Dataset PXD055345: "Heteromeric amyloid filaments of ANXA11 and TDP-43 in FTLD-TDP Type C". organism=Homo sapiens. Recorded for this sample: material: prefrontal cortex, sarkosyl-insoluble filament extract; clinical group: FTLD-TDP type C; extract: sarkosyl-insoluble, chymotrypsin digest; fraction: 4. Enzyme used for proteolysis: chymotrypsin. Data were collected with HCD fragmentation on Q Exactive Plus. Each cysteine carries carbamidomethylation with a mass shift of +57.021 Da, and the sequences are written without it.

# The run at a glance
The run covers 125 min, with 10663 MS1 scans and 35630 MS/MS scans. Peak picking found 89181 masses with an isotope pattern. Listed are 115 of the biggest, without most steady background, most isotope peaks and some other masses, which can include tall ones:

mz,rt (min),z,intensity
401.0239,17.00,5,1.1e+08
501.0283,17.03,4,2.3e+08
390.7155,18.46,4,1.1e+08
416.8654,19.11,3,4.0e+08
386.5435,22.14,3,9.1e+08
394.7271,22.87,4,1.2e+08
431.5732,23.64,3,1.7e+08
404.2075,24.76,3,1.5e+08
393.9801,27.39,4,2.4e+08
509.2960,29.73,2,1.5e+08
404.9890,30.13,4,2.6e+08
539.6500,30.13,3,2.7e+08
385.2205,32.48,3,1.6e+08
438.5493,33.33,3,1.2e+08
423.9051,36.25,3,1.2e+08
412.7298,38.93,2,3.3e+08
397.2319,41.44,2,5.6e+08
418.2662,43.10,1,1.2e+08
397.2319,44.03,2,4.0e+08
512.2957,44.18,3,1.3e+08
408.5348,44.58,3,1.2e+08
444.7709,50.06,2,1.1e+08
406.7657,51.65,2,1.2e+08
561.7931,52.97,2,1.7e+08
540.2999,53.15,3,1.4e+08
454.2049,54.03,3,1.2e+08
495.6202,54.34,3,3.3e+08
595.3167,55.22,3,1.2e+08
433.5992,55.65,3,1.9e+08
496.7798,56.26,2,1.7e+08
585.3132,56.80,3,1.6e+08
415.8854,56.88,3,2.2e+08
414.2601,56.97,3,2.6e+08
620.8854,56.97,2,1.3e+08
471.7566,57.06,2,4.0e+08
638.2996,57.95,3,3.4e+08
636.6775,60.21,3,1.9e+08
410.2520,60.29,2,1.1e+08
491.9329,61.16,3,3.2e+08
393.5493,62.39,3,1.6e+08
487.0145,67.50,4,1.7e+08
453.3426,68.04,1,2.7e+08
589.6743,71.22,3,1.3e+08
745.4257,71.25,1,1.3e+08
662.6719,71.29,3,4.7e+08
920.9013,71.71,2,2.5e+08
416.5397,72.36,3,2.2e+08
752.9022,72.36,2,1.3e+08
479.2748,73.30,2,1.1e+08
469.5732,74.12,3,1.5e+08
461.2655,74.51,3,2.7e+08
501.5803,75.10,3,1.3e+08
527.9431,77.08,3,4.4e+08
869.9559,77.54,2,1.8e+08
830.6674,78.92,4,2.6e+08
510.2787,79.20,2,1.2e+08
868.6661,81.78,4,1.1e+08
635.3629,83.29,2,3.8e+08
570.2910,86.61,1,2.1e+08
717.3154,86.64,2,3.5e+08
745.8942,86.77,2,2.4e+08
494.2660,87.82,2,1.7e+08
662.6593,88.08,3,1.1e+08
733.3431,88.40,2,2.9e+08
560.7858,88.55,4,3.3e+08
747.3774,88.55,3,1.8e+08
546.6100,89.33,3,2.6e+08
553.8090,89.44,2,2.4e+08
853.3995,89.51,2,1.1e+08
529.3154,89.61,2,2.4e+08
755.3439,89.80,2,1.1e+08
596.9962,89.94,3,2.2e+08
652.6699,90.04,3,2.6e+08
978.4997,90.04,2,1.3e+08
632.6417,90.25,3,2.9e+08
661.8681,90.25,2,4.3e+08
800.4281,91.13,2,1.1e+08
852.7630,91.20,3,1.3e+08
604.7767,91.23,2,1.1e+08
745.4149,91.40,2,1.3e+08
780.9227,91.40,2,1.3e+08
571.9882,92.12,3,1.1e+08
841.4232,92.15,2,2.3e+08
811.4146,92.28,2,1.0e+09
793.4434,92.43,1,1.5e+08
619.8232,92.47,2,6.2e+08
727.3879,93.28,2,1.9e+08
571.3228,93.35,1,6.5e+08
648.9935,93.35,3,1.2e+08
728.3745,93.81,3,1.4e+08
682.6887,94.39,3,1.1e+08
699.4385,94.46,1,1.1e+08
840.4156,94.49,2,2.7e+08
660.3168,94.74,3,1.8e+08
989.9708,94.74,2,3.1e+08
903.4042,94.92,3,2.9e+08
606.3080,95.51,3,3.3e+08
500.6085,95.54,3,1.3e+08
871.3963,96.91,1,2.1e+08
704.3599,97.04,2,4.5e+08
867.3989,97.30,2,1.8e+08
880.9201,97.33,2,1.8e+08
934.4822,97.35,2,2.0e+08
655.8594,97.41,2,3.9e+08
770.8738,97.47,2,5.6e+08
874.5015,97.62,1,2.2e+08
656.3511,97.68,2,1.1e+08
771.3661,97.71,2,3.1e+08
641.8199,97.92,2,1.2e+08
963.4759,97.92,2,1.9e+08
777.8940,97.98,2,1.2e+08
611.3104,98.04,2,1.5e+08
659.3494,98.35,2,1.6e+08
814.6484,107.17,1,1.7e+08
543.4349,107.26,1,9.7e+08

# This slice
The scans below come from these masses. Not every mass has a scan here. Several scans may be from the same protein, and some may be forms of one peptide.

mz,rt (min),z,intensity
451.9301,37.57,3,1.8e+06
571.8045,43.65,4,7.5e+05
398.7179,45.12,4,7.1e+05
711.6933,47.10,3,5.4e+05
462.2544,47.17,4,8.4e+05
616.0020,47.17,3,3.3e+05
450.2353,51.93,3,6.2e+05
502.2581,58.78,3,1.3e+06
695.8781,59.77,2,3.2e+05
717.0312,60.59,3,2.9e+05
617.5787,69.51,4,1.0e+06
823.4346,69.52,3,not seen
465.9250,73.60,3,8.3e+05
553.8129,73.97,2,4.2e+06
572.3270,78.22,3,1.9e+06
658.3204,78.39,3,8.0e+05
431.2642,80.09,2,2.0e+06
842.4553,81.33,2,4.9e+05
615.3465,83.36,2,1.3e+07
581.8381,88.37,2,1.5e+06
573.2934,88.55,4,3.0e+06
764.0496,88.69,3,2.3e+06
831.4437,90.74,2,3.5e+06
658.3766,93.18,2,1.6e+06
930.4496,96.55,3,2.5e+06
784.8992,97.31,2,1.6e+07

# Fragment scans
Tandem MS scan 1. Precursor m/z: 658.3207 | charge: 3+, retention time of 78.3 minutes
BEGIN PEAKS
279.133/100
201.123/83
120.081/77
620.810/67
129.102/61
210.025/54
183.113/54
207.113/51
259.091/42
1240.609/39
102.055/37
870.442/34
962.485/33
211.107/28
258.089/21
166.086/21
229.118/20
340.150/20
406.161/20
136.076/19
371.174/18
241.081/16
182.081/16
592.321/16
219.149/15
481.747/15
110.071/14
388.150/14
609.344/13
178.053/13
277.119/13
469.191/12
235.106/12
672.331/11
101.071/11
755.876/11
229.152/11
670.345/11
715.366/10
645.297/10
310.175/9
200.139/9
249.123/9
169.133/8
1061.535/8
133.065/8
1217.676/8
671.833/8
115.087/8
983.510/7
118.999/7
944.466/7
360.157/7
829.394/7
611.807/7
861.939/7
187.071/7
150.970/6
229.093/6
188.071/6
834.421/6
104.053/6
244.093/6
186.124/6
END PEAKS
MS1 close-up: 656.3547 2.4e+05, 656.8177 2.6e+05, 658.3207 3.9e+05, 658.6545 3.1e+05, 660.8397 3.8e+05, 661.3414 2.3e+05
Proposed peptide: EVEEFVPCIPKHTQPY (very likely, 90%)
From: Dedicator of cytokinesis protein 9 (DOCK9, Q9BZ29)
Marked peaks:
279.133 → y2
201.123 → a2
120.081 → immonium F
620.810 → y10(2+)
259.091 → int(EE)
1240.609 → y10
102.055 → a1
870.442 → y7
211.107 → b2-H2O
258.089 → int(PC)
229.118 → b2
340.150 → b3-H2O
406.161 → int(EEF)
136.076 → immonium Y
371.174 → int(PCI)
241.081 → int(EE-H2O)
182.081 → y1
592.321 → int(PKHTQ)
110.071 → immonium H
388.150 → int(EEF-H2O)
277.119 → int(EF)
469.191 → b4-H2O
101.071 → immonium Q
670.345 → y11(2+)
645.297 → y5
249.123 → int(EF-CO)
611.807 → y10-H2O(2+)

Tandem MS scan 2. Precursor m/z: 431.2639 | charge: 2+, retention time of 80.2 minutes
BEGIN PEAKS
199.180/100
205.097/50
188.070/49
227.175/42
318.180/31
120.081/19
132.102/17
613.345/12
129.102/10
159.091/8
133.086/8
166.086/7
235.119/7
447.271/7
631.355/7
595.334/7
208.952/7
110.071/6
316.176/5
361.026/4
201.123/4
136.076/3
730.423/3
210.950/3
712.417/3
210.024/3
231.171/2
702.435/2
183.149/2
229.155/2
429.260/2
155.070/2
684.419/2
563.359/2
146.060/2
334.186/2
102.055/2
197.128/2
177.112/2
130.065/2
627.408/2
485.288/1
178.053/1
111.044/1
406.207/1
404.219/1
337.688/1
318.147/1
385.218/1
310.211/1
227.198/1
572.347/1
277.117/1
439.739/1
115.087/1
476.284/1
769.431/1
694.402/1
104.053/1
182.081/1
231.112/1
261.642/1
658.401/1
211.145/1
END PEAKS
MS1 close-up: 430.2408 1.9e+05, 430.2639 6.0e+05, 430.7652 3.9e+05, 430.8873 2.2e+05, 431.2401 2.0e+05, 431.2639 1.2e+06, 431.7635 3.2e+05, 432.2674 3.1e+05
Proposed peptide: HPVLPSVL (near certain, 99%)
From: WD repeat-containing protein 25 (WDR25, Q64LD2)
Marked peaks:
132.102 → y1
613.345 → b6-H2O
235.119 → b2
447.271 → b4
631.355 → b6
110.071 → immonium H
730.423 → b7
712.417 → b7-H2O
231.171 → y2
429.260 → b4-H2O
334.186 → b3
627.408 → y6

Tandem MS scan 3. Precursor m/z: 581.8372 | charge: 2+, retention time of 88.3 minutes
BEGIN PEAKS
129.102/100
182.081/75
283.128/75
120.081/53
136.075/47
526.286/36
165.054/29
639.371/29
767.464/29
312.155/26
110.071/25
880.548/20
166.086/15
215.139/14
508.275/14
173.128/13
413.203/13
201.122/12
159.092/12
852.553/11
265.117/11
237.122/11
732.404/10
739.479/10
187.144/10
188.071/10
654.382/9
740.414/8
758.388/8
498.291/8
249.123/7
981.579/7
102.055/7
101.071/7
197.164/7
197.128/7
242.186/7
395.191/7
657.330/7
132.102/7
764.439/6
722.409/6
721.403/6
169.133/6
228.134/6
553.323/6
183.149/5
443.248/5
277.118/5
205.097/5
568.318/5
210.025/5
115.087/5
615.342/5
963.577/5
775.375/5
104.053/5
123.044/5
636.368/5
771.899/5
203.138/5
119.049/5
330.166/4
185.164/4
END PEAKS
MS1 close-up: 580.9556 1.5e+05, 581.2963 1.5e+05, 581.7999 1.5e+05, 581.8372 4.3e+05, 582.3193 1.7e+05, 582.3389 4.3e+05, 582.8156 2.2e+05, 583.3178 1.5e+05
Proposed peptide: KIPVDTLITY (near certain, 99%)
From: 3',5'-cyclic-AMP phosphodiesterase 4D (PDE4D, Q08499)
Marked peaks:
182.081 → y1
283.128 → y2
136.075 → immonium Y
526.286 → int(PVDTL)
639.371 → int(PVDTLI)
767.464 → b7
312.155 → int(PVD)
880.548 → b8
413.203 → int(PVDT)
852.553 → a8
265.117 → y2-H2O
654.382 → b6
242.186 → b2
443.248 → int(DTLI)
963.577 → b9-H2O
636.368 → b6-H2O
330.166 → int(DTL)

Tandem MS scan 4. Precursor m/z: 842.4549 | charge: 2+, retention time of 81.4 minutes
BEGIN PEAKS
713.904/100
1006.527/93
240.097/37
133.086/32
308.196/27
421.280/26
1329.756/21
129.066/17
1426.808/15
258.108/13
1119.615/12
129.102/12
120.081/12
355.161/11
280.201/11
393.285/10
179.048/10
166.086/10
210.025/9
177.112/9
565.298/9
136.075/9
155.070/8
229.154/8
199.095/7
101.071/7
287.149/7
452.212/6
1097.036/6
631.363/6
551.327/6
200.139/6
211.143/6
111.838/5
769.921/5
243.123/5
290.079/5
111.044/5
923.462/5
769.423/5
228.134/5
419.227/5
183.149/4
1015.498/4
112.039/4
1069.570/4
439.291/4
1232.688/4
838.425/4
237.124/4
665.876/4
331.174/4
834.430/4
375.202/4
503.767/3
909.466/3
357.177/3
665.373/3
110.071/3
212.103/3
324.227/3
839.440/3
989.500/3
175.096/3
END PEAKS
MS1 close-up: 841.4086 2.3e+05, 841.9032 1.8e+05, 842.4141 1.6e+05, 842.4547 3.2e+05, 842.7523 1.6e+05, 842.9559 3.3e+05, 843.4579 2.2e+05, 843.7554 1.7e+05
Proposed peptide: [Acetyl]-SQPPLLPASAETRKF (near certain, 99%)
From: Dedicator of cytokinesis protein 9 (DOCK9, Q9BZ29)
Marked peaks:
713.904 → y13(2+)
1006.527 → y9
240.097 → b2-H2O
308.196 → int(PPL)
421.280 → int(PPLL)
1329.756 → y12
1426.808 → y13
258.108 → b2
1119.615 → y10
120.081 → immonium F
355.161 → b3
166.086 → y1
565.298 → b5
101.071 → immonium Q
452.212 → b4
551.327 → y4
211.143 → int(PL)
769.921 → y14-NH3(2+) 13C
769.423 → y14-NH3(2+)
183.149 → int(PL-CO)
1232.688 → y11
665.876 → y12(2+) 13C
503.767 → y9(2+)
909.466 → y8
665.373 → y12(2+)
324.227 → int(PLL)
989.500 → y9-NH3

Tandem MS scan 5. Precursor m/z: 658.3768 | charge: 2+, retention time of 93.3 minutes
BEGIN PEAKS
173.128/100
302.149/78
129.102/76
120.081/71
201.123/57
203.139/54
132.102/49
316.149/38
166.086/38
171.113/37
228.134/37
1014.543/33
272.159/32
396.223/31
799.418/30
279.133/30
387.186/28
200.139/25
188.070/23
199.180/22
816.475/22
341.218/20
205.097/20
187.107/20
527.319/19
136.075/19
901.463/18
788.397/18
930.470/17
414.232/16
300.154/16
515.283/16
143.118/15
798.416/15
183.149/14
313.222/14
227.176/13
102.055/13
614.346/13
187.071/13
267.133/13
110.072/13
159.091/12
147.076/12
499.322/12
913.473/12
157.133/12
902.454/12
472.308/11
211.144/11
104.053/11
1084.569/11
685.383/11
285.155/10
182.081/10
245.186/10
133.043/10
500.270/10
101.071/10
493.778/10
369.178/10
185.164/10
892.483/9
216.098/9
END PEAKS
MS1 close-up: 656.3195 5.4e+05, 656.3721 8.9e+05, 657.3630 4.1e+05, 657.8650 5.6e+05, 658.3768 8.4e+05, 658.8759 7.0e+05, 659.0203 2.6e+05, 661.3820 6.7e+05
Proposed peptide: SLDALSKEGIVAL (near certain, 99%)
From: T-complex protein 1 subunit zeta (CCT6A, P40227)
Marked peaks:
173.128 → a2
201.123 → b2
203.139 → y2
132.102 → y1
316.149 → b3
1014.543 → b10
272.159 → int(ALS)
387.186 → b4
816.475 → y8
341.218 → int(GIVA)
901.463 → b9
300.154 → int(LDA)
102.055 → immonium E
472.308 → y5
500.270 → b5
369.178 → b4-H2O

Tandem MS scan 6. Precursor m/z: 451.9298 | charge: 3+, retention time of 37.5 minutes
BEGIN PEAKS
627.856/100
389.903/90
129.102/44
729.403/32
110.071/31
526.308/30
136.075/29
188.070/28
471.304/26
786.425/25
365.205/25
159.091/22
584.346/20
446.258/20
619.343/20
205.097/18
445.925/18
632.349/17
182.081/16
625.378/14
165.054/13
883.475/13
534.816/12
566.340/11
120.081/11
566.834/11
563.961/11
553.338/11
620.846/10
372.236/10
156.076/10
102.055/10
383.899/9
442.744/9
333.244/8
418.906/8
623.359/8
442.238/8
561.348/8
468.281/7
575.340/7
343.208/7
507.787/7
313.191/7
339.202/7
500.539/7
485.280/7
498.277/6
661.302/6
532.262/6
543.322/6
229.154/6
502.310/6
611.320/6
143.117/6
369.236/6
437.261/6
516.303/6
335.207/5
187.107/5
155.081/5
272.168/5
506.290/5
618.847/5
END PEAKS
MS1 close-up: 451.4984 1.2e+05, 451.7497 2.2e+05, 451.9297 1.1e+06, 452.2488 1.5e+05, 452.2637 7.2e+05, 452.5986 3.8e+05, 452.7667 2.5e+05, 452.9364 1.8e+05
Proposed peptide: VSRKPGPGRITW (near certain, 99%)
From: Epimerase family protein SDR39U1 (SDR39U1, Q9NRG7)
Marked peaks:
627.856 → y11(2+)
729.403 → y6
471.304 → b4
786.425 → y7
365.205 → y6(2+)
159.091 → immonium W
584.346 → y10(2+)
446.258 → prec-NH3(3+)
619.343 → y11-NH3(2+)
205.097 → y1
445.925 → prec-H2O(3+)
632.349 → y5
625.378 → b6
883.475 → y8
566.340 → b11-H2O(2+)
566.834 → b11-NH3(2+)
372.236 → int(SRK)
418.906 → y11(3+)
442.238 → y8(2+)
468.281 → b9(2+)
343.208 → b3
313.191 → b6(2+)
516.303 → b10-NH3(2+)
187.107 → b2
155.081 → int(PG)
506.290 → y9(2+)
618.847 → y11-H2O(2+)

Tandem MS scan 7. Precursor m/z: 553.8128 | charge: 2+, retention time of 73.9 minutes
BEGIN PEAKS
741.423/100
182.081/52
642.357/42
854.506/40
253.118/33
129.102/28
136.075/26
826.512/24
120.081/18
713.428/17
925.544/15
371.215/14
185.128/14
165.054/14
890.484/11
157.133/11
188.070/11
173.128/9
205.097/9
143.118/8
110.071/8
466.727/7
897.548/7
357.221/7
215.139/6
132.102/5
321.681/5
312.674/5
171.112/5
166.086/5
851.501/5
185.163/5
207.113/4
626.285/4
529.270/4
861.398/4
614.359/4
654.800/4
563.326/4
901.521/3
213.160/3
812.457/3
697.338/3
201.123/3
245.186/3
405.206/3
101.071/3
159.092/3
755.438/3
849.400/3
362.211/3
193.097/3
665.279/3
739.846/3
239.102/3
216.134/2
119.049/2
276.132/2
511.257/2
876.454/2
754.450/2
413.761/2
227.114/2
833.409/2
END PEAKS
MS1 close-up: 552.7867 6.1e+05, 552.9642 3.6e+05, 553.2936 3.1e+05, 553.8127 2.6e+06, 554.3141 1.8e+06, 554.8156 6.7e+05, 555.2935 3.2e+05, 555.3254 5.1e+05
Proposed peptide: SRSPTLVIAY (very likely, 95%)
From: Dual specificity protein phosphatase 3 (DUSP3, P51452)
Marked peaks:
741.423 → b7
182.081 → y1
642.357 → b6
854.506 → b8
253.118 → y2
136.075 → immonium Y
826.512 → a8
713.428 → a7
925.544 → b9
371.215 → b7(2+)
185.128 → int(IA)
157.133 → int(IA-CO)
897.548 → a9
215.139 → int(TL)
321.681 → b6(2+)
312.674 → b6-H2O(2+)
185.163 → int(LV-CO)
529.270 → b5
614.359 → a6
213.160 → int(LV)
362.211 → b7-H2O(2+)
511.257 → b5-H2O
227.114 → b2-NH3

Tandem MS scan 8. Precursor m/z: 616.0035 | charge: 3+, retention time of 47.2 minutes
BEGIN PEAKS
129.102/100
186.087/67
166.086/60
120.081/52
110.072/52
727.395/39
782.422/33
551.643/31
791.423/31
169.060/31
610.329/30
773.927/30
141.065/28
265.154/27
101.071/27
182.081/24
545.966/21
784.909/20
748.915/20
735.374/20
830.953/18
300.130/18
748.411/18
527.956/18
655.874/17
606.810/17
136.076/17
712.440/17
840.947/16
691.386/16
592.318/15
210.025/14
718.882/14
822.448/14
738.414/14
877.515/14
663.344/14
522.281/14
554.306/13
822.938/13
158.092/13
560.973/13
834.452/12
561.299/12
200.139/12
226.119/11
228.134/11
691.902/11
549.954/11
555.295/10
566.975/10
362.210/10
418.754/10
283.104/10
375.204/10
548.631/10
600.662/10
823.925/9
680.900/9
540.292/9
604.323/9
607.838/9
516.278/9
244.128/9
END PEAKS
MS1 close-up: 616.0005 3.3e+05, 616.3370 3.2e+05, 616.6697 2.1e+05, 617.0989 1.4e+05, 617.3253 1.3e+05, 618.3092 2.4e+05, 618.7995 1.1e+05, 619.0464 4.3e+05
Proposed peptide: ANNADKQQVSRIKQVF (near certain, 99%)
From: Transmembrane and coiled-coil domains protein 2 (TMCC2, O75069)
Marked peaks:
186.087 → b2
166.086 → y1
120.081 → immonium F
727.395 → b13(2+)
782.422 → b14-H2O(2+)
791.423 → b14(2+)
169.060 → b2-NH3
610.329 → prec-NH3(3+)
773.927 → y13(2+)
265.154 → y2
101.071 → immonium Q
830.953 → y14(2+)
300.130 → b3
606.810 → b11(2+)
840.947 → b15(2+)
592.318 → y15(3+)
718.882 → b13-NH3(2+)
822.448 → y14-NH3(2+)
738.414 → y12(2+)
877.515 → y7
663.344 → b12(2+)
554.306 → y14(3+)
158.092 → a2
200.139 → int(QV-CO)
228.134 → int(QV)
283.104 → b3-NH3
680.900 → y11(2+)
607.838 → y10-H2O(2+)
244.128 → int(DK)

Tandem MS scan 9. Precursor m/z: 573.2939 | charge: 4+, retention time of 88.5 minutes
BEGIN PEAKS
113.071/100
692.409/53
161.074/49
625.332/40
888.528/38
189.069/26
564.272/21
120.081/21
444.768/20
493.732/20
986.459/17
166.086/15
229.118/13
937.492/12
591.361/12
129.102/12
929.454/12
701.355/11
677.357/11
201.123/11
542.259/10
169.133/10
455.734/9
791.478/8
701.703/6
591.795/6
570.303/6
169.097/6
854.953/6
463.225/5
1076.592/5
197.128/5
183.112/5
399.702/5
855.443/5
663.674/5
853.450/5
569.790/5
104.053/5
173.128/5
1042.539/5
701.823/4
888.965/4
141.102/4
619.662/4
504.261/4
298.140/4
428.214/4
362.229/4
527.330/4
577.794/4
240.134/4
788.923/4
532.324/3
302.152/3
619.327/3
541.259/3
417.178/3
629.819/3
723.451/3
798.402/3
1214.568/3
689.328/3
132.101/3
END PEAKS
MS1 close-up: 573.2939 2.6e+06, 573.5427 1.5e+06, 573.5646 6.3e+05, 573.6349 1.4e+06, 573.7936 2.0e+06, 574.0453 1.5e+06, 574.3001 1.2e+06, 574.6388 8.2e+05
Proposed peptide: GMLDPAEKDEKGMPVTARVVF (near certain, 99%)
From: Peroxiredoxin-6 (PRDX6, P30041)
Marked peaks:
692.409 → y6
161.074 → a2
625.332 → y17(3+)
888.528 → y8
189.069 → b2
120.081 → immonium F
444.768 → y8(2+)
166.086 → y1
229.118 → int(LD)
937.492 → y17(2+)
591.361 → y5
201.123 → int(VT)
169.133 → int(PV-CO)
791.478 → y7
169.097 → int(PA)
1076.592 → y10
197.128 → int(PV)
183.112 → int(VT-H2O)
663.674 → y18(3+)
853.450 → y15(2+)
104.053 → immonium M
173.128 → int(VT-CO)
1042.539 → y19-H2O(2+)
701.823 → b13(2+)
888.965 → y16(2+)
141.102 → int(PA-CO)
298.140 → int(PAE)
788.923 → y14(2+)
302.152 → b3
541.259 → int(PAEKD)
417.178 → b4
1214.568 → b11

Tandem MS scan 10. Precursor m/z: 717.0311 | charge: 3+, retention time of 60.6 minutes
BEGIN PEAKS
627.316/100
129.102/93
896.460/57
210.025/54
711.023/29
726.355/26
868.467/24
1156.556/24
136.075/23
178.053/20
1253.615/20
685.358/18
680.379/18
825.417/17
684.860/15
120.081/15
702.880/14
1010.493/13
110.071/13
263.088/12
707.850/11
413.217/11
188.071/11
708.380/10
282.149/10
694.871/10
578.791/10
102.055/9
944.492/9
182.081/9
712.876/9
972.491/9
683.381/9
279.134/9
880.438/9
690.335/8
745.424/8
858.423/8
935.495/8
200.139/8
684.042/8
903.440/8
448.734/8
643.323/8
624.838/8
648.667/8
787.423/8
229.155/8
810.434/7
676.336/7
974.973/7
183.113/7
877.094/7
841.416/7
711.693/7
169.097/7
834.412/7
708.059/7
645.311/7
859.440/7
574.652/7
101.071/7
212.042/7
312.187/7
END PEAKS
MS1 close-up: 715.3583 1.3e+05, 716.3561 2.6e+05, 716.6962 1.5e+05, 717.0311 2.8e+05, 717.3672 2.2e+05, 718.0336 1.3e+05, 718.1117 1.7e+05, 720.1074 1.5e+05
Proposed peptide: DRPPPYVAPPSYEGPHRTL (very likely, 90%)
From: Dendrin (DDN, O94850)
Marked peaks:
627.316 → y11(2+)
896.460 → b8
711.023 → prec-H2O(3+)
726.355 → b6
868.467 → a8
1156.556 → y10
136.075 → immonium Y
1253.615 → y11
680.379 → y6
825.417 → b7
110.071 → immonium H
413.217 → b7(2+)
282.149 → b5(2+)
578.791 → y10(2+)
102.055 → immonium E
972.491 → y8
448.734 → b8(2+)
312.187 → y5(2+)

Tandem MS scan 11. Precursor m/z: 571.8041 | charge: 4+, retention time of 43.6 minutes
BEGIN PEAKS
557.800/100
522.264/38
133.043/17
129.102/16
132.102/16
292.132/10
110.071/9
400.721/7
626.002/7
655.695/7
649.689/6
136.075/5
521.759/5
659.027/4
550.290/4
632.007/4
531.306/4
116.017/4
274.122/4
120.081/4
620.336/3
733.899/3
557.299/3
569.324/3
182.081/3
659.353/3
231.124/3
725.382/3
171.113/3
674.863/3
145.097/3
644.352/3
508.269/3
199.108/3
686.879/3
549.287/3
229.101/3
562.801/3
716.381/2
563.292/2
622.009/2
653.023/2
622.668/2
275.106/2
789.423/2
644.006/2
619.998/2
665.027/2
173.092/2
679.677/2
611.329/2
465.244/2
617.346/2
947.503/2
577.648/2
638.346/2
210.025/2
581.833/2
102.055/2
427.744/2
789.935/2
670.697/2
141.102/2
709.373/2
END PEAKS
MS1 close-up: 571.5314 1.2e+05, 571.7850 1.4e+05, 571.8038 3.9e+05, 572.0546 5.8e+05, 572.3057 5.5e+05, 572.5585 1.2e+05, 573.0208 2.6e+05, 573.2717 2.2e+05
Proposed peptide: TPEKIKGGIHTADTKTAGSVCL (near certain, 99%)
From: RNA 3'-terminal phosphate cyclase (RTCA, O00442)
Marked peaks:
133.043 → immonium C(cam)
132.102 → y1
292.132 → y2
110.071 → immonium H
632.007 → b19(3+)
531.306 → b10(2+)
274.122 → y2-H2O
569.324 → b5
725.382 → b14(2+)
171.113 → a2
674.863 → b13(2+)
199.108 → b2
716.381 → b14-H2O(2+)
653.023 → y19(3+)
789.423 → b15(2+)
665.027 → b20(3+)
617.346 → b12(2+)
947.503 → b19(2+)
581.833 → b11(2+)
102.055 → immonium E

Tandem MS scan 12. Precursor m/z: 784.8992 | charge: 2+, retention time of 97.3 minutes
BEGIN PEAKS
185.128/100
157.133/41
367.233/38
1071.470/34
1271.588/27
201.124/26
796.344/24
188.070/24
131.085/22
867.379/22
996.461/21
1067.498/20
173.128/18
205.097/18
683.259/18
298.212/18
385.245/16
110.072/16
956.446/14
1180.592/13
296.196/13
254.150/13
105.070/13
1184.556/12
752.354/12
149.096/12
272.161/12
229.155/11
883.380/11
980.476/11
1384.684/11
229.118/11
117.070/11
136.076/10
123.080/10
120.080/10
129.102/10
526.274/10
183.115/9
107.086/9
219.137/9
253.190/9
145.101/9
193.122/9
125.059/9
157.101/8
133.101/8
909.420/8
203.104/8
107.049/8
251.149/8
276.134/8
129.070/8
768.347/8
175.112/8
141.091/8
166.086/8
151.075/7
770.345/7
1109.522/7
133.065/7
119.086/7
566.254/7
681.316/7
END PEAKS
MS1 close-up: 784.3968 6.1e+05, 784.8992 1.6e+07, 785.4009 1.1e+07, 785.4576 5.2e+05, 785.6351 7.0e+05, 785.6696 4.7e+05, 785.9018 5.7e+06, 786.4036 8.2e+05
Proposed peptide: IALSIDSVEDHLAW (near certain, 99%)
From: Peroxiredoxin-6 (PRDX6, P30041)
Marked peaks:
185.128 → b2
157.133 → a2
367.233 → b4-H2O
1071.470 → y9
1271.588 → y11
201.124 → int(LS)
173.128 → int(LS-CO)
205.097 → y1
298.212 → b3
385.245 → b4
110.072 → immonium H
956.446 → y8
1180.592 → b11
254.150 → int(ALS-H2O)
1184.556 → y10
272.161 → int(ALS)
1384.684 → y12
229.118 → int(ID)
526.274 → y4
251.149 → int(HL)
276.134 → y2
770.345 → y6

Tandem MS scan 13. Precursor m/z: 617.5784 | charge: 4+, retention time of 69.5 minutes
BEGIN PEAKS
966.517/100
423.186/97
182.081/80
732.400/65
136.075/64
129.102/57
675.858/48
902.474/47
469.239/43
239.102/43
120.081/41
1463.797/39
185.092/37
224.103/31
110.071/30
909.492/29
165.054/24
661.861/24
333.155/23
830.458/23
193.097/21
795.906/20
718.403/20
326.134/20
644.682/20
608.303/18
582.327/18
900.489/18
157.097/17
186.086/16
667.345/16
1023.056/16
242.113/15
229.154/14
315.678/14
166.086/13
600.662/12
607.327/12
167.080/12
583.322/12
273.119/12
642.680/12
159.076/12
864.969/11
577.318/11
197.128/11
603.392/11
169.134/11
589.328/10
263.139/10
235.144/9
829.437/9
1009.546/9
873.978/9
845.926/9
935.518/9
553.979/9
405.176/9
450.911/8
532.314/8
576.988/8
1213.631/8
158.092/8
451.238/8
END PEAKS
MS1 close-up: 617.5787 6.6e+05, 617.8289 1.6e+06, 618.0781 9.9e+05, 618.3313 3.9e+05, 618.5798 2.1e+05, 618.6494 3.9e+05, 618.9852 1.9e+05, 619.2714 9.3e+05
Proposed peptide: LKDGRVVTSEQHIPVSANLPSGY (near certain, 98%)
From: Dedicator of cytokinesis protein 9 (DOCK9, Q9BZ29)
Marked peaks:
966.517 → b18(2+)
423.186 → y4
182.081 → y1
732.400 → b13(2+)
136.075 → immonium Y
675.858 → b12(2+)
469.239 → int(PVSAN)
239.102 → y2
1463.797 → b13
185.092 → int(PS)
224.103 → int(PSG-H2O)
110.071 → immonium H
909.492 → b17(2+)
830.458 → b15(2+)
326.134 → y3
644.682 → b18(3+)
582.327 → int(PVSANL)
900.489 → b17-H2O(2+)
157.097 → int(PS-CO)
186.086 → int(AN)
667.345 → b12-NH3(2+)
1023.056 → b19(2+)
242.113 → int(PSG)
607.327 → b11(2+)
167.080 → int(PS-H2O)
273.119 → int(SAN)
159.076 → int(SA)
864.969 → b16-H2O(2+)
197.128 → int(PV)
169.134 → int(PV-CO)
873.978 → b16(2+)
553.979 → b15(3+)
405.176 → y4-H2O
450.911 → b12(3+)
158.092 → int(AN-CO)

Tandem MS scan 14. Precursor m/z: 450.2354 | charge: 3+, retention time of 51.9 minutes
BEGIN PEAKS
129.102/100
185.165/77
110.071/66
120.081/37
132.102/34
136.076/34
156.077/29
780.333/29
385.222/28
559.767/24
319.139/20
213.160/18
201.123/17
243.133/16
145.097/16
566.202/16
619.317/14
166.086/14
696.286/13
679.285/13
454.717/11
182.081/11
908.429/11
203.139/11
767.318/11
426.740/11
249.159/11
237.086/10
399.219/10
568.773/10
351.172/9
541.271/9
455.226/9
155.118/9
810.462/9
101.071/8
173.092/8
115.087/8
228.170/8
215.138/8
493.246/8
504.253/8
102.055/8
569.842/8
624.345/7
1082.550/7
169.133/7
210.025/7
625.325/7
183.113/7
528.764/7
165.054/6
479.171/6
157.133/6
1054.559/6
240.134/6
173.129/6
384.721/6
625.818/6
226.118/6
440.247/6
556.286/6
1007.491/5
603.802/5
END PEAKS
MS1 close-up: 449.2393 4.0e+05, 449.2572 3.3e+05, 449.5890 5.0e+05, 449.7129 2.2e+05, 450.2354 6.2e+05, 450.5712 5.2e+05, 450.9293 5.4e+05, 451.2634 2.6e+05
Proposed peptide: VIEVKTISCHY (near certain, 99%)
From: Dendrin (DDN, O94850)
Marked peaks:
185.165 → a2
110.071 → immonium H
136.076 → immonium Y
780.333 → y6
559.767 → y9-H2O(2+)
319.139 → y2
213.160 → b2
566.202 → y4
679.285 → y5
454.717 → y7(2+)
182.081 → y1
908.429 → y7
568.773 → y9(2+)
504.253 → y8(2+)
102.055 → immonium E
479.171 → y3
1007.491 → y8

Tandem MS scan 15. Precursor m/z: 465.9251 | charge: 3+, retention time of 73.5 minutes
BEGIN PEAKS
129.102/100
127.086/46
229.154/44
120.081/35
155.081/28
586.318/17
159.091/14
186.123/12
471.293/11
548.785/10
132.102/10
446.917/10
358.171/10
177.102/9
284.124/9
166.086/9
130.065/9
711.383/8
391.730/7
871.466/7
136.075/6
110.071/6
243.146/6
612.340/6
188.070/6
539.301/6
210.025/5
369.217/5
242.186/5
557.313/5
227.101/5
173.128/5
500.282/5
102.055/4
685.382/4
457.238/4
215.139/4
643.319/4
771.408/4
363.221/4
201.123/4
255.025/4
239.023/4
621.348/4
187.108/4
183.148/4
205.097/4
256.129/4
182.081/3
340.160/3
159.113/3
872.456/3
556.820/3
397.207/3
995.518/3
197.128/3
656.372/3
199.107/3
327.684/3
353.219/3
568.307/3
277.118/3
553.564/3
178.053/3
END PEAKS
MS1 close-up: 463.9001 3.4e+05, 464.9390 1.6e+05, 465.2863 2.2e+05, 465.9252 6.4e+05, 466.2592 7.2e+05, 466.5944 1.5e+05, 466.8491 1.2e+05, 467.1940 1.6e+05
Proposed peptide: GPEIKWVDGGKPL (near certain, 99%)
From: Dedicator of cytokinesis protein 9 (DOCK9, Q9BZ29)
Marked peaks:
127.086 → a2
229.154 → y2
155.081 → b2
586.318 → y6
159.091 → immonium W
471.293 → y5
132.102 → y1
446.917 → y12(3+)
358.171 → int(DGGK)
284.124 → b3
711.383 → b6
871.466 → y8
243.146 → int(GGK)
612.340 → y11-H2O(2+)
500.282 → y9(2+)
102.055 → immonium E
685.382 → y7
621.348 → y11(2+)
256.129 → a3
556.820 → y10(2+)
397.207 → b4
568.307 → y6-H2O

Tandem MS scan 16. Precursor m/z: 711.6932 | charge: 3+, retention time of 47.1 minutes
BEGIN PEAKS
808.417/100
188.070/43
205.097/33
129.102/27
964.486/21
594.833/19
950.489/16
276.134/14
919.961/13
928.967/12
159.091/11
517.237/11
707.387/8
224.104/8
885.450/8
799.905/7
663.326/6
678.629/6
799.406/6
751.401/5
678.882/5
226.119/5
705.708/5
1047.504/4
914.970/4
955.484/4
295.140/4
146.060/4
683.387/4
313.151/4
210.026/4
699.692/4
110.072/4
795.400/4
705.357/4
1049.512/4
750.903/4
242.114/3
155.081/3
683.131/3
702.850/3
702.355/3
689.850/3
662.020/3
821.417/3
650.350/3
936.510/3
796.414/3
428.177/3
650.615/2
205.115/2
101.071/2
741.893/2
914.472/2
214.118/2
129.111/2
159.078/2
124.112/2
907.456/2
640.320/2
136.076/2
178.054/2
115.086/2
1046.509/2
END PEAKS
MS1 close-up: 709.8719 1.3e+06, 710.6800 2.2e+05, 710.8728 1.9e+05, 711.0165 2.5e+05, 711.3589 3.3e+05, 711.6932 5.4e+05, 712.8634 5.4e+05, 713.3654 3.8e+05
Proposed peptide: APVGRAPRPSAQPQSDPGSAW isolated at M+1 (very likely, 90%)
From: Dendrin (DDN, O94850)
Marked peaks:
808.417 → b16(2+)
205.097 → y1
964.486 → b20(2+)
594.833 → b12(2+)
276.134 → y2
919.961 → b19-H2O(2+)
928.967 → b19(2+)
159.091 → immonium W
517.237 → y5
707.387 → b14(2+)
224.104 → int(PGS-H2O)
885.450 → b18(2+)
799.905 → b16-NH3(2+)
799.406 → b16-H2O(2+)
751.401 → b15(2+) 13C
226.119 → int(QP)
955.484 → b20-H2O(2+)
295.140 → int(PQS-H2O)
313.151 → int(PQS)
705.357 → prec-H2O(3+)
750.903 → b15(2+)
242.114 → int(PGS)
155.081 → int(PG)
428.177 → int(PQSD)
101.071 → immonium Q
741.893 → b15-H2O(2+)

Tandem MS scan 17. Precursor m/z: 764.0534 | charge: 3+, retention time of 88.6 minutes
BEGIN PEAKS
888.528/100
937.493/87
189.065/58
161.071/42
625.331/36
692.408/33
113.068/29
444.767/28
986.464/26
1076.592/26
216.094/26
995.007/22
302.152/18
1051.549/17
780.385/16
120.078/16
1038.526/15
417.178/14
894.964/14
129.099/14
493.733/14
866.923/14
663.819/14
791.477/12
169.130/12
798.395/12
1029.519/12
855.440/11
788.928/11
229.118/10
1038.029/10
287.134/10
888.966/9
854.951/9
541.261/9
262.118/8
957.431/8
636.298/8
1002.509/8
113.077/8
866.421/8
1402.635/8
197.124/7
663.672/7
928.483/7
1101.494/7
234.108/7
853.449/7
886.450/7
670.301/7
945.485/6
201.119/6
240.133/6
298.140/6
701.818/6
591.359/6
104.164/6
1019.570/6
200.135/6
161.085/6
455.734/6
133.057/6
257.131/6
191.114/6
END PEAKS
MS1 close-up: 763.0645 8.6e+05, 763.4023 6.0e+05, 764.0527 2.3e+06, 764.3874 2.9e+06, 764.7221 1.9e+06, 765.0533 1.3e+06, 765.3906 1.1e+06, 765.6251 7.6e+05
Same neutral mass as scan 9, at another charge and at about the same time. Recurring here: that scan's y8, y8(2+), y10, y14(2+), y15(2+), y16(2+), y17(2+) and y18(3+).
Proposed peptide: GMLDPAEKDEKGMPVTARVVF (near certain, 99%)
From: Peroxiredoxin-6 (PRDX6, P30041)
Marked peaks:
888.528 → y8
937.493 → y17(2+)
692.408 → y6
444.767 → y8(2+)
1076.592 → y10
995.007 → y18(2+)
302.152 → b3
1051.549 → y19(2+)
417.178 → b4
791.477 → y7
788.928 → y14(2+)
229.118 → int(LD)
888.966 → y16(2+)
541.261 → int(PAEKD)
957.431 → b9
636.298 → b12(2+)
1402.635 → b13
663.672 → y18(3+)
928.483 → y17-H2O(2+)
853.449 → y15(2+)
670.301 → int(PAEKDE)
298.140 → int(PAE)
701.818 → b13(2+)
591.359 → y5
1019.570 → y9

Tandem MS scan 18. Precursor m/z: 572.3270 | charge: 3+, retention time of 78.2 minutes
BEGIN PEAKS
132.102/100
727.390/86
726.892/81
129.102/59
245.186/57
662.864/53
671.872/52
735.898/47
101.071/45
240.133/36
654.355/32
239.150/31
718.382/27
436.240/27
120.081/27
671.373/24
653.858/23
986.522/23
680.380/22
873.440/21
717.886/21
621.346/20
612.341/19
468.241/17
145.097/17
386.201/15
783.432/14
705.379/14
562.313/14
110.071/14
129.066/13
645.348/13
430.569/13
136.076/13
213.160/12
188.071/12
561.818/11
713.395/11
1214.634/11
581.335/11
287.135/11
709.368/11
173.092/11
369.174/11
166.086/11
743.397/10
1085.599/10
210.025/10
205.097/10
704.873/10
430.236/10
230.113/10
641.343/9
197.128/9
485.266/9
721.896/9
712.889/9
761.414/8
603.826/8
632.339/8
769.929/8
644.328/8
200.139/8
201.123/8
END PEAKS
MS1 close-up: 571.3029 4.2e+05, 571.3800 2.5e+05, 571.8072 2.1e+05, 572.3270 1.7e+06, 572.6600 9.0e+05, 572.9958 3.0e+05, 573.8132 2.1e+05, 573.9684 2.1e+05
Proposed peptide: QKEVIGSRLETTQLL (very likely, 90%)
From: Epimerase family protein SDR39U1 (SDR39U1, Q9NRG7)
Marked peaks:
132.102 → y1
727.390 → b13-NH3(2+)
726.892 → b13-H2O(2+)
245.186 → y2
662.864 → b12-H2O(2+)
671.872 → b12(2+)
735.898 → b13(2+)
101.071 → a1
240.133 → b2-NH3
239.150 → b2-H2O
120.081 → b2-H2O(2+)
621.346 → b11(2+)
612.341 → b11-H2O(2+)
468.241 → b4-NH3
386.201 → b3
783.432 → b14-H2O(2+)
562.313 → b10-NH3(2+)
213.160 → int(VI)
561.818 → b10-H2O(2+)
369.174 → b3-NH3
230.113 → int(TQ)

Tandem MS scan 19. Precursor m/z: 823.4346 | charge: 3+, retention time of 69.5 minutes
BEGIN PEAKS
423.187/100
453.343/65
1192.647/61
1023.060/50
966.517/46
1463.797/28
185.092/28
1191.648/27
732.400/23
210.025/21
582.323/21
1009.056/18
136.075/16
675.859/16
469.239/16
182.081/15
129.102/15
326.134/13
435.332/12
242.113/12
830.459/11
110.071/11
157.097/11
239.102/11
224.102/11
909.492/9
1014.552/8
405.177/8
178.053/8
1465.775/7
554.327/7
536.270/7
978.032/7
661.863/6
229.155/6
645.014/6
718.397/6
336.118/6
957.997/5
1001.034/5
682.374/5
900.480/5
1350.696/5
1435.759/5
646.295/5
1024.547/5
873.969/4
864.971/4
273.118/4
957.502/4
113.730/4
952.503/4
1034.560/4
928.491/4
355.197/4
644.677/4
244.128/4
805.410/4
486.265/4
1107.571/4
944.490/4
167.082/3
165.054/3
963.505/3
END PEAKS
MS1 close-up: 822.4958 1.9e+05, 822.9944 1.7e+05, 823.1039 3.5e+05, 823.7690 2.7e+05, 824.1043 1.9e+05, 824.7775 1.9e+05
Proposed peptide: LKDGRVVTSEQHIPVSANLPSGY isolated at M+1 (very likely, 90%)
From: Dedicator of cytokinesis protein 9 (DOCK9, Q9BZ29)
Marked peaks:
423.187 → y4
1023.060 → b19(2+)
966.517 → b18(2+)
1463.797 → b13
185.092 → int(PS)
732.400 → b13(2+)
582.323 → int(PVSANL)
136.075 → immonium Y
675.859 → b12(2+)
469.239 → int(PVSAN)
182.081 → y1
326.134 → y3
242.113 → int(PSG)
830.459 → b15(2+)
110.071 → immonium H
157.097 → int(PS-CO)
239.102 → y2
224.102 → int(PSG-H2O)
909.492 → b17(2+)
1014.552 → b19-NH3(2+)
405.177 → y4-H2O
536.270 → y5
957.997 → b18-NH3(2+)
873.969 → b16(2+)
864.971 → b16-H2O(2+)
273.118 → int(SAN)
355.197 → int(PVSA)
244.128 → int(KD)
167.082 → int(PS-H2O)

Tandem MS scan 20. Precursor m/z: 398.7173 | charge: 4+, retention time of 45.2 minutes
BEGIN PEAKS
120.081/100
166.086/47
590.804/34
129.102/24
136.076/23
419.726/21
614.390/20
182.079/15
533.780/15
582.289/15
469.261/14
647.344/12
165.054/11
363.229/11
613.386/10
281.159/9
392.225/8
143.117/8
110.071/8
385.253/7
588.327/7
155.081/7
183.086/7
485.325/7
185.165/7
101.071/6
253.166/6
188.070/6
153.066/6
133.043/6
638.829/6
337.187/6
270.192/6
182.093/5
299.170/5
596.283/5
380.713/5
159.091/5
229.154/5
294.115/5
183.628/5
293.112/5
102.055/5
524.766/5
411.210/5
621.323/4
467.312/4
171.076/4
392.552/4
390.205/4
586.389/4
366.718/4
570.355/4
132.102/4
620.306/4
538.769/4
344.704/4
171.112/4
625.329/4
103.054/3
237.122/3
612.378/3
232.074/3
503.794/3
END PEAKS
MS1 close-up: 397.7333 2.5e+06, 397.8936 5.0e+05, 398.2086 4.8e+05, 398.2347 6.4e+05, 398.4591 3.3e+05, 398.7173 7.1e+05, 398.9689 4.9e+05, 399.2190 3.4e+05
Proposed peptide: QAVINEVCRHRPL (near certain, 99%)
From: Large ribosomal subunit protein uL1m (MRPL1, Q9BYD6)
Marked peaks:
590.804 → y9(2+)
419.726 → y6(2+)
533.780 → y8(2+)
582.289 → y9-NH3(2+)
469.261 → y7(2+)
647.344 → y10(2+)
281.159 → b3-H2O
110.071 → immonium H
385.253 → y3
101.071 → a1
133.043 → immonium C(cam)
638.829 → y10-NH3(2+)
182.093 → b2-H2O
299.170 → b3
229.154 → y2
102.055 → immonium E
411.210 → y6-NH3(2+)
132.102 → y1

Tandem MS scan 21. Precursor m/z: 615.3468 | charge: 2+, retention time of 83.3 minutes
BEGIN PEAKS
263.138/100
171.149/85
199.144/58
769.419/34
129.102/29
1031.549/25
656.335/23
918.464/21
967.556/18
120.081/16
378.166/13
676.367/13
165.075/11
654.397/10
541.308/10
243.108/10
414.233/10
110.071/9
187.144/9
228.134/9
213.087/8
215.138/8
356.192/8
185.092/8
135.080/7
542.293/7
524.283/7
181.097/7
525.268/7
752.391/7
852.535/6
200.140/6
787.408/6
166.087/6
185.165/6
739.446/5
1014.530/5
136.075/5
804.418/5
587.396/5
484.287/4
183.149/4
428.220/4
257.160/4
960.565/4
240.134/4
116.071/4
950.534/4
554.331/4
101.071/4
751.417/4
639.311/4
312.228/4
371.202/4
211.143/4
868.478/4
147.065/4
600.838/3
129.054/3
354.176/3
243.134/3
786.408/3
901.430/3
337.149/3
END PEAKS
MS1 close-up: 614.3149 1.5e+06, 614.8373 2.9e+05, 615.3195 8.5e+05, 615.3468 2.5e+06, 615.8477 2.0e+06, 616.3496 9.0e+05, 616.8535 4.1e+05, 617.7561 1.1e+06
Proposed peptide: VVINQKGIDPF (near certain, 99%)
From: T-complex protein 1 subunit zeta (CCT6A, P40227) (or a close relative)
Marked peaks:
263.138 → y2
171.149 → a2
199.144 → b2
1031.549 → y9
918.464 → y8
967.556 → b9
120.081 → immonium F
378.166 → y3
676.367 → y6
243.108 → int(NQ)
414.233 → int(KGID)
228.134 → int(IN)
213.087 → int(DP)
356.192 → int(INQ)
185.092 → int(DP-CO)
852.535 → b8
200.140 → int(IN-CO)
166.087 → y1
739.446 → b7
1014.530 → y9-NH3
804.418 → y7
484.287 → b9(2+)
257.160 → int(QK)
950.534 → b9-NH3
554.331 → b5
101.071 → immonium Q
312.228 → b3
371.202 → int(NQK)
786.408 → y7-H2O
901.430 → y8-NH3

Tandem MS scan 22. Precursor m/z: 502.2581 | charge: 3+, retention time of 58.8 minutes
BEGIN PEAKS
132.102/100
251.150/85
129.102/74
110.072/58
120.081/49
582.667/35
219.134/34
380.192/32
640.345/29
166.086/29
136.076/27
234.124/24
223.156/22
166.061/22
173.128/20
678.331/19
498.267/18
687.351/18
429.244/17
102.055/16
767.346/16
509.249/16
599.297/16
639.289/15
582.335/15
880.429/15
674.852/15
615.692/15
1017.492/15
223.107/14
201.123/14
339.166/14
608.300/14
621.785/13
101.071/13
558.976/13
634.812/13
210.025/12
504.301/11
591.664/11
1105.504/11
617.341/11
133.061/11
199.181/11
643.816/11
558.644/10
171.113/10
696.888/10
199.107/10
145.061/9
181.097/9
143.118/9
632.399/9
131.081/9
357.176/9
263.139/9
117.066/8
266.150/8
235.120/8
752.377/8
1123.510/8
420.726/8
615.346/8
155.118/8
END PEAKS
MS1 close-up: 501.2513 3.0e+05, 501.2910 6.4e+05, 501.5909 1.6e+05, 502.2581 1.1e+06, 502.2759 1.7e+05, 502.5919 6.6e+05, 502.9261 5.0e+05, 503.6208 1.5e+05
Proposed peptide: LHEMQIQHPTASL (near certain, 99%)
From: T-complex protein 1 subunit zeta (CCT6A, P40227)
Marked peaks:
132.102 → y1
251.150 → b2
110.072 → immonium H
219.134 → y2
380.192 → b3
223.156 → a2
678.331 → b12-H2O(2+)
102.055 → immonium E
509.249 → b8(2+)
599.297 → b10-H2O(2+)
639.289 → b5
880.429 → b7
1017.492 → b8
201.123 → y2-H2O
608.300 → b10(2+)
101.071 → immonium Q
634.812 → b11-H2O(2+)
643.816 → b11(2+)
357.176 → int(PTAS)
752.377 → b6

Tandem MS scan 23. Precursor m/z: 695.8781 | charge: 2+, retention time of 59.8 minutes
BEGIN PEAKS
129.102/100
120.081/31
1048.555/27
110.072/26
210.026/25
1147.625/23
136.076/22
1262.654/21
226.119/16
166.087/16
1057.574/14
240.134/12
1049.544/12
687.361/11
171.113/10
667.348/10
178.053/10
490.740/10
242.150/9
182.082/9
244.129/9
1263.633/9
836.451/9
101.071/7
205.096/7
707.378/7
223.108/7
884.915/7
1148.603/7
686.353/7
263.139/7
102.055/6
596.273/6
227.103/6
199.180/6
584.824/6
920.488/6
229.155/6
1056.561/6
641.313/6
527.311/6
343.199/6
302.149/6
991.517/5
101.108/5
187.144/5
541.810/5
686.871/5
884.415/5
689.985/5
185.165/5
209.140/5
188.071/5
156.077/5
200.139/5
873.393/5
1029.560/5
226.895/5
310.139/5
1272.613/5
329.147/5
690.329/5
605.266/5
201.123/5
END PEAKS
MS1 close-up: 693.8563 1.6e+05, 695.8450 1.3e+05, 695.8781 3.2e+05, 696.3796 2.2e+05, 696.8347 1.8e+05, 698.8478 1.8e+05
Proposed peptide: KDVGANVRAGISGF (near certain, 99%)
From: Transmembrane and coiled-coil domains protein 2 (TMCC2, O75069)
Marked peaks:
120.081 → immonium F
1048.555 → y11
1147.625 → y12
1262.654 → y13
226.119 → b2-H2O
166.087 → y1
687.361 → prec-NH3(2+)
667.348 → b7-NH3
242.150 → int(AGI)
244.129 → b2
205.096 → y2-H2O
707.378 → y7
223.108 → y2
227.103 → b2-NH3
584.824 → b12(2+)
920.488 → y9
343.199 → b3
991.517 → y10
101.108 → a1
686.871 → prec-H2O(2+)
310.139 → y3

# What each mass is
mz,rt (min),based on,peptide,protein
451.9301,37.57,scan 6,VSRKPGPGRITW,SDR39U1
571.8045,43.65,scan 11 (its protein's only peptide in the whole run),TPEKIKGGIHTADTKTAGSVCL,RTCA (rests on one peptide)
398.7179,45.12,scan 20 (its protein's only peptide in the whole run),QAVINEVCRHRPL,MRPL1 (rests on one peptide)
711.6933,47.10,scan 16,APVGRAPRPSAQPQSDPGSAW isolated at M+1,DDN
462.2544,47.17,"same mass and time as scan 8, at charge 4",ANNADKQQVSRIKQVF,TMCC2
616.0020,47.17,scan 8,ANNADKQQVSRIKQVF,TMCC2
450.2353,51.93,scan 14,VIEVKTISCHY,DDN
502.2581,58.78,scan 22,LHEMQIQHPTASL,CCT6A
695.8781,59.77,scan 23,KDVGANVRAGISGF,TMCC2
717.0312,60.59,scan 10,DRPPPYVAPPSYEGPHRTL,DDN
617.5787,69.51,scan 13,LKDGRVVTSEQHIPVSANLPSGY,DOCK9
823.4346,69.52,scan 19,LKDGRVVTSEQHIPVSANLPSGY isolated at M+1,DOCK9
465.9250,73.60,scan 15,GPEIKWVDGGKPL,DOCK9
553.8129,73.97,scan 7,SRSPTLVIAY,DUSP3
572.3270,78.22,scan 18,QKEVIGSRLETTQLL,SDR39U1
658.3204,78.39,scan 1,EVEEFVPCIPKHTQPY,DOCK9
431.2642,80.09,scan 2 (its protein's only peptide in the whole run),HPVLPSVL,WDR25 (rests on one peptide)
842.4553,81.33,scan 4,[Acetyl]-SQPPLLPASAETRKF,DOCK9
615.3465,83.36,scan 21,VVINQKGIDPF,CCT6A (or a close relative)
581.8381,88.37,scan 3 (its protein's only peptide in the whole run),KIPVDTLITY,PDE4D (rests on one peptide)
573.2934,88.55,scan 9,GMLDPAEKDEKGMPVTARVVF,PRDX6
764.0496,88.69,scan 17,GMLDPAEKDEKGMPVTARVVF,PRDX6
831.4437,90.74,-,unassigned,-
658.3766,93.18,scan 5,SLDALSKEGIVAL,CCT6A
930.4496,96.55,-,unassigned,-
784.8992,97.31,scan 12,IALSIDSVEDHLAW,PRDX6

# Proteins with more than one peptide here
- Scans 1, 4, 13, 15 and 19: 4 peptides of Dedicator of cytokinesis protein 9 (DOCK9, Q9BZ29). These scans cover residues 2-16, 621-636, 763-785 and 798-810 of its 2069 residues.
- Scans 5, 21 and 22: 3 peptides of T-complex protein 1 subunit zeta (CCT6A, P40227). These scans cover residues 64-76 and 290-313 of its 531 residues. 1 of the peptides could also come from a close relative.
- Scans 6 and 18: 2 peptides of Epimerase family protein SDR39U1 (SDR39U1, Q9NRG7). These scans cover residues 30-41 and 75-89 of its 293 residues.
- Scans 8 and 23: 2 peptides of Transmembrane and coiled-coil domains protein 2 (TMCC2, O75069). These scans cover residues 321-336 and 385-398 of its 709 residues.
- Scans 9, 12 and 17: 2 peptides of Peroxiredoxin-6 (PRDX6, P30041). These scans cover residues 69-82 and 115-135 of its 224 residues.
- Scans 10, 14 and 16: 3 peptides of Dendrin (DDN, O94850). These scans cover residues 35-45, 169-189 and 222-240 of its 711 residues.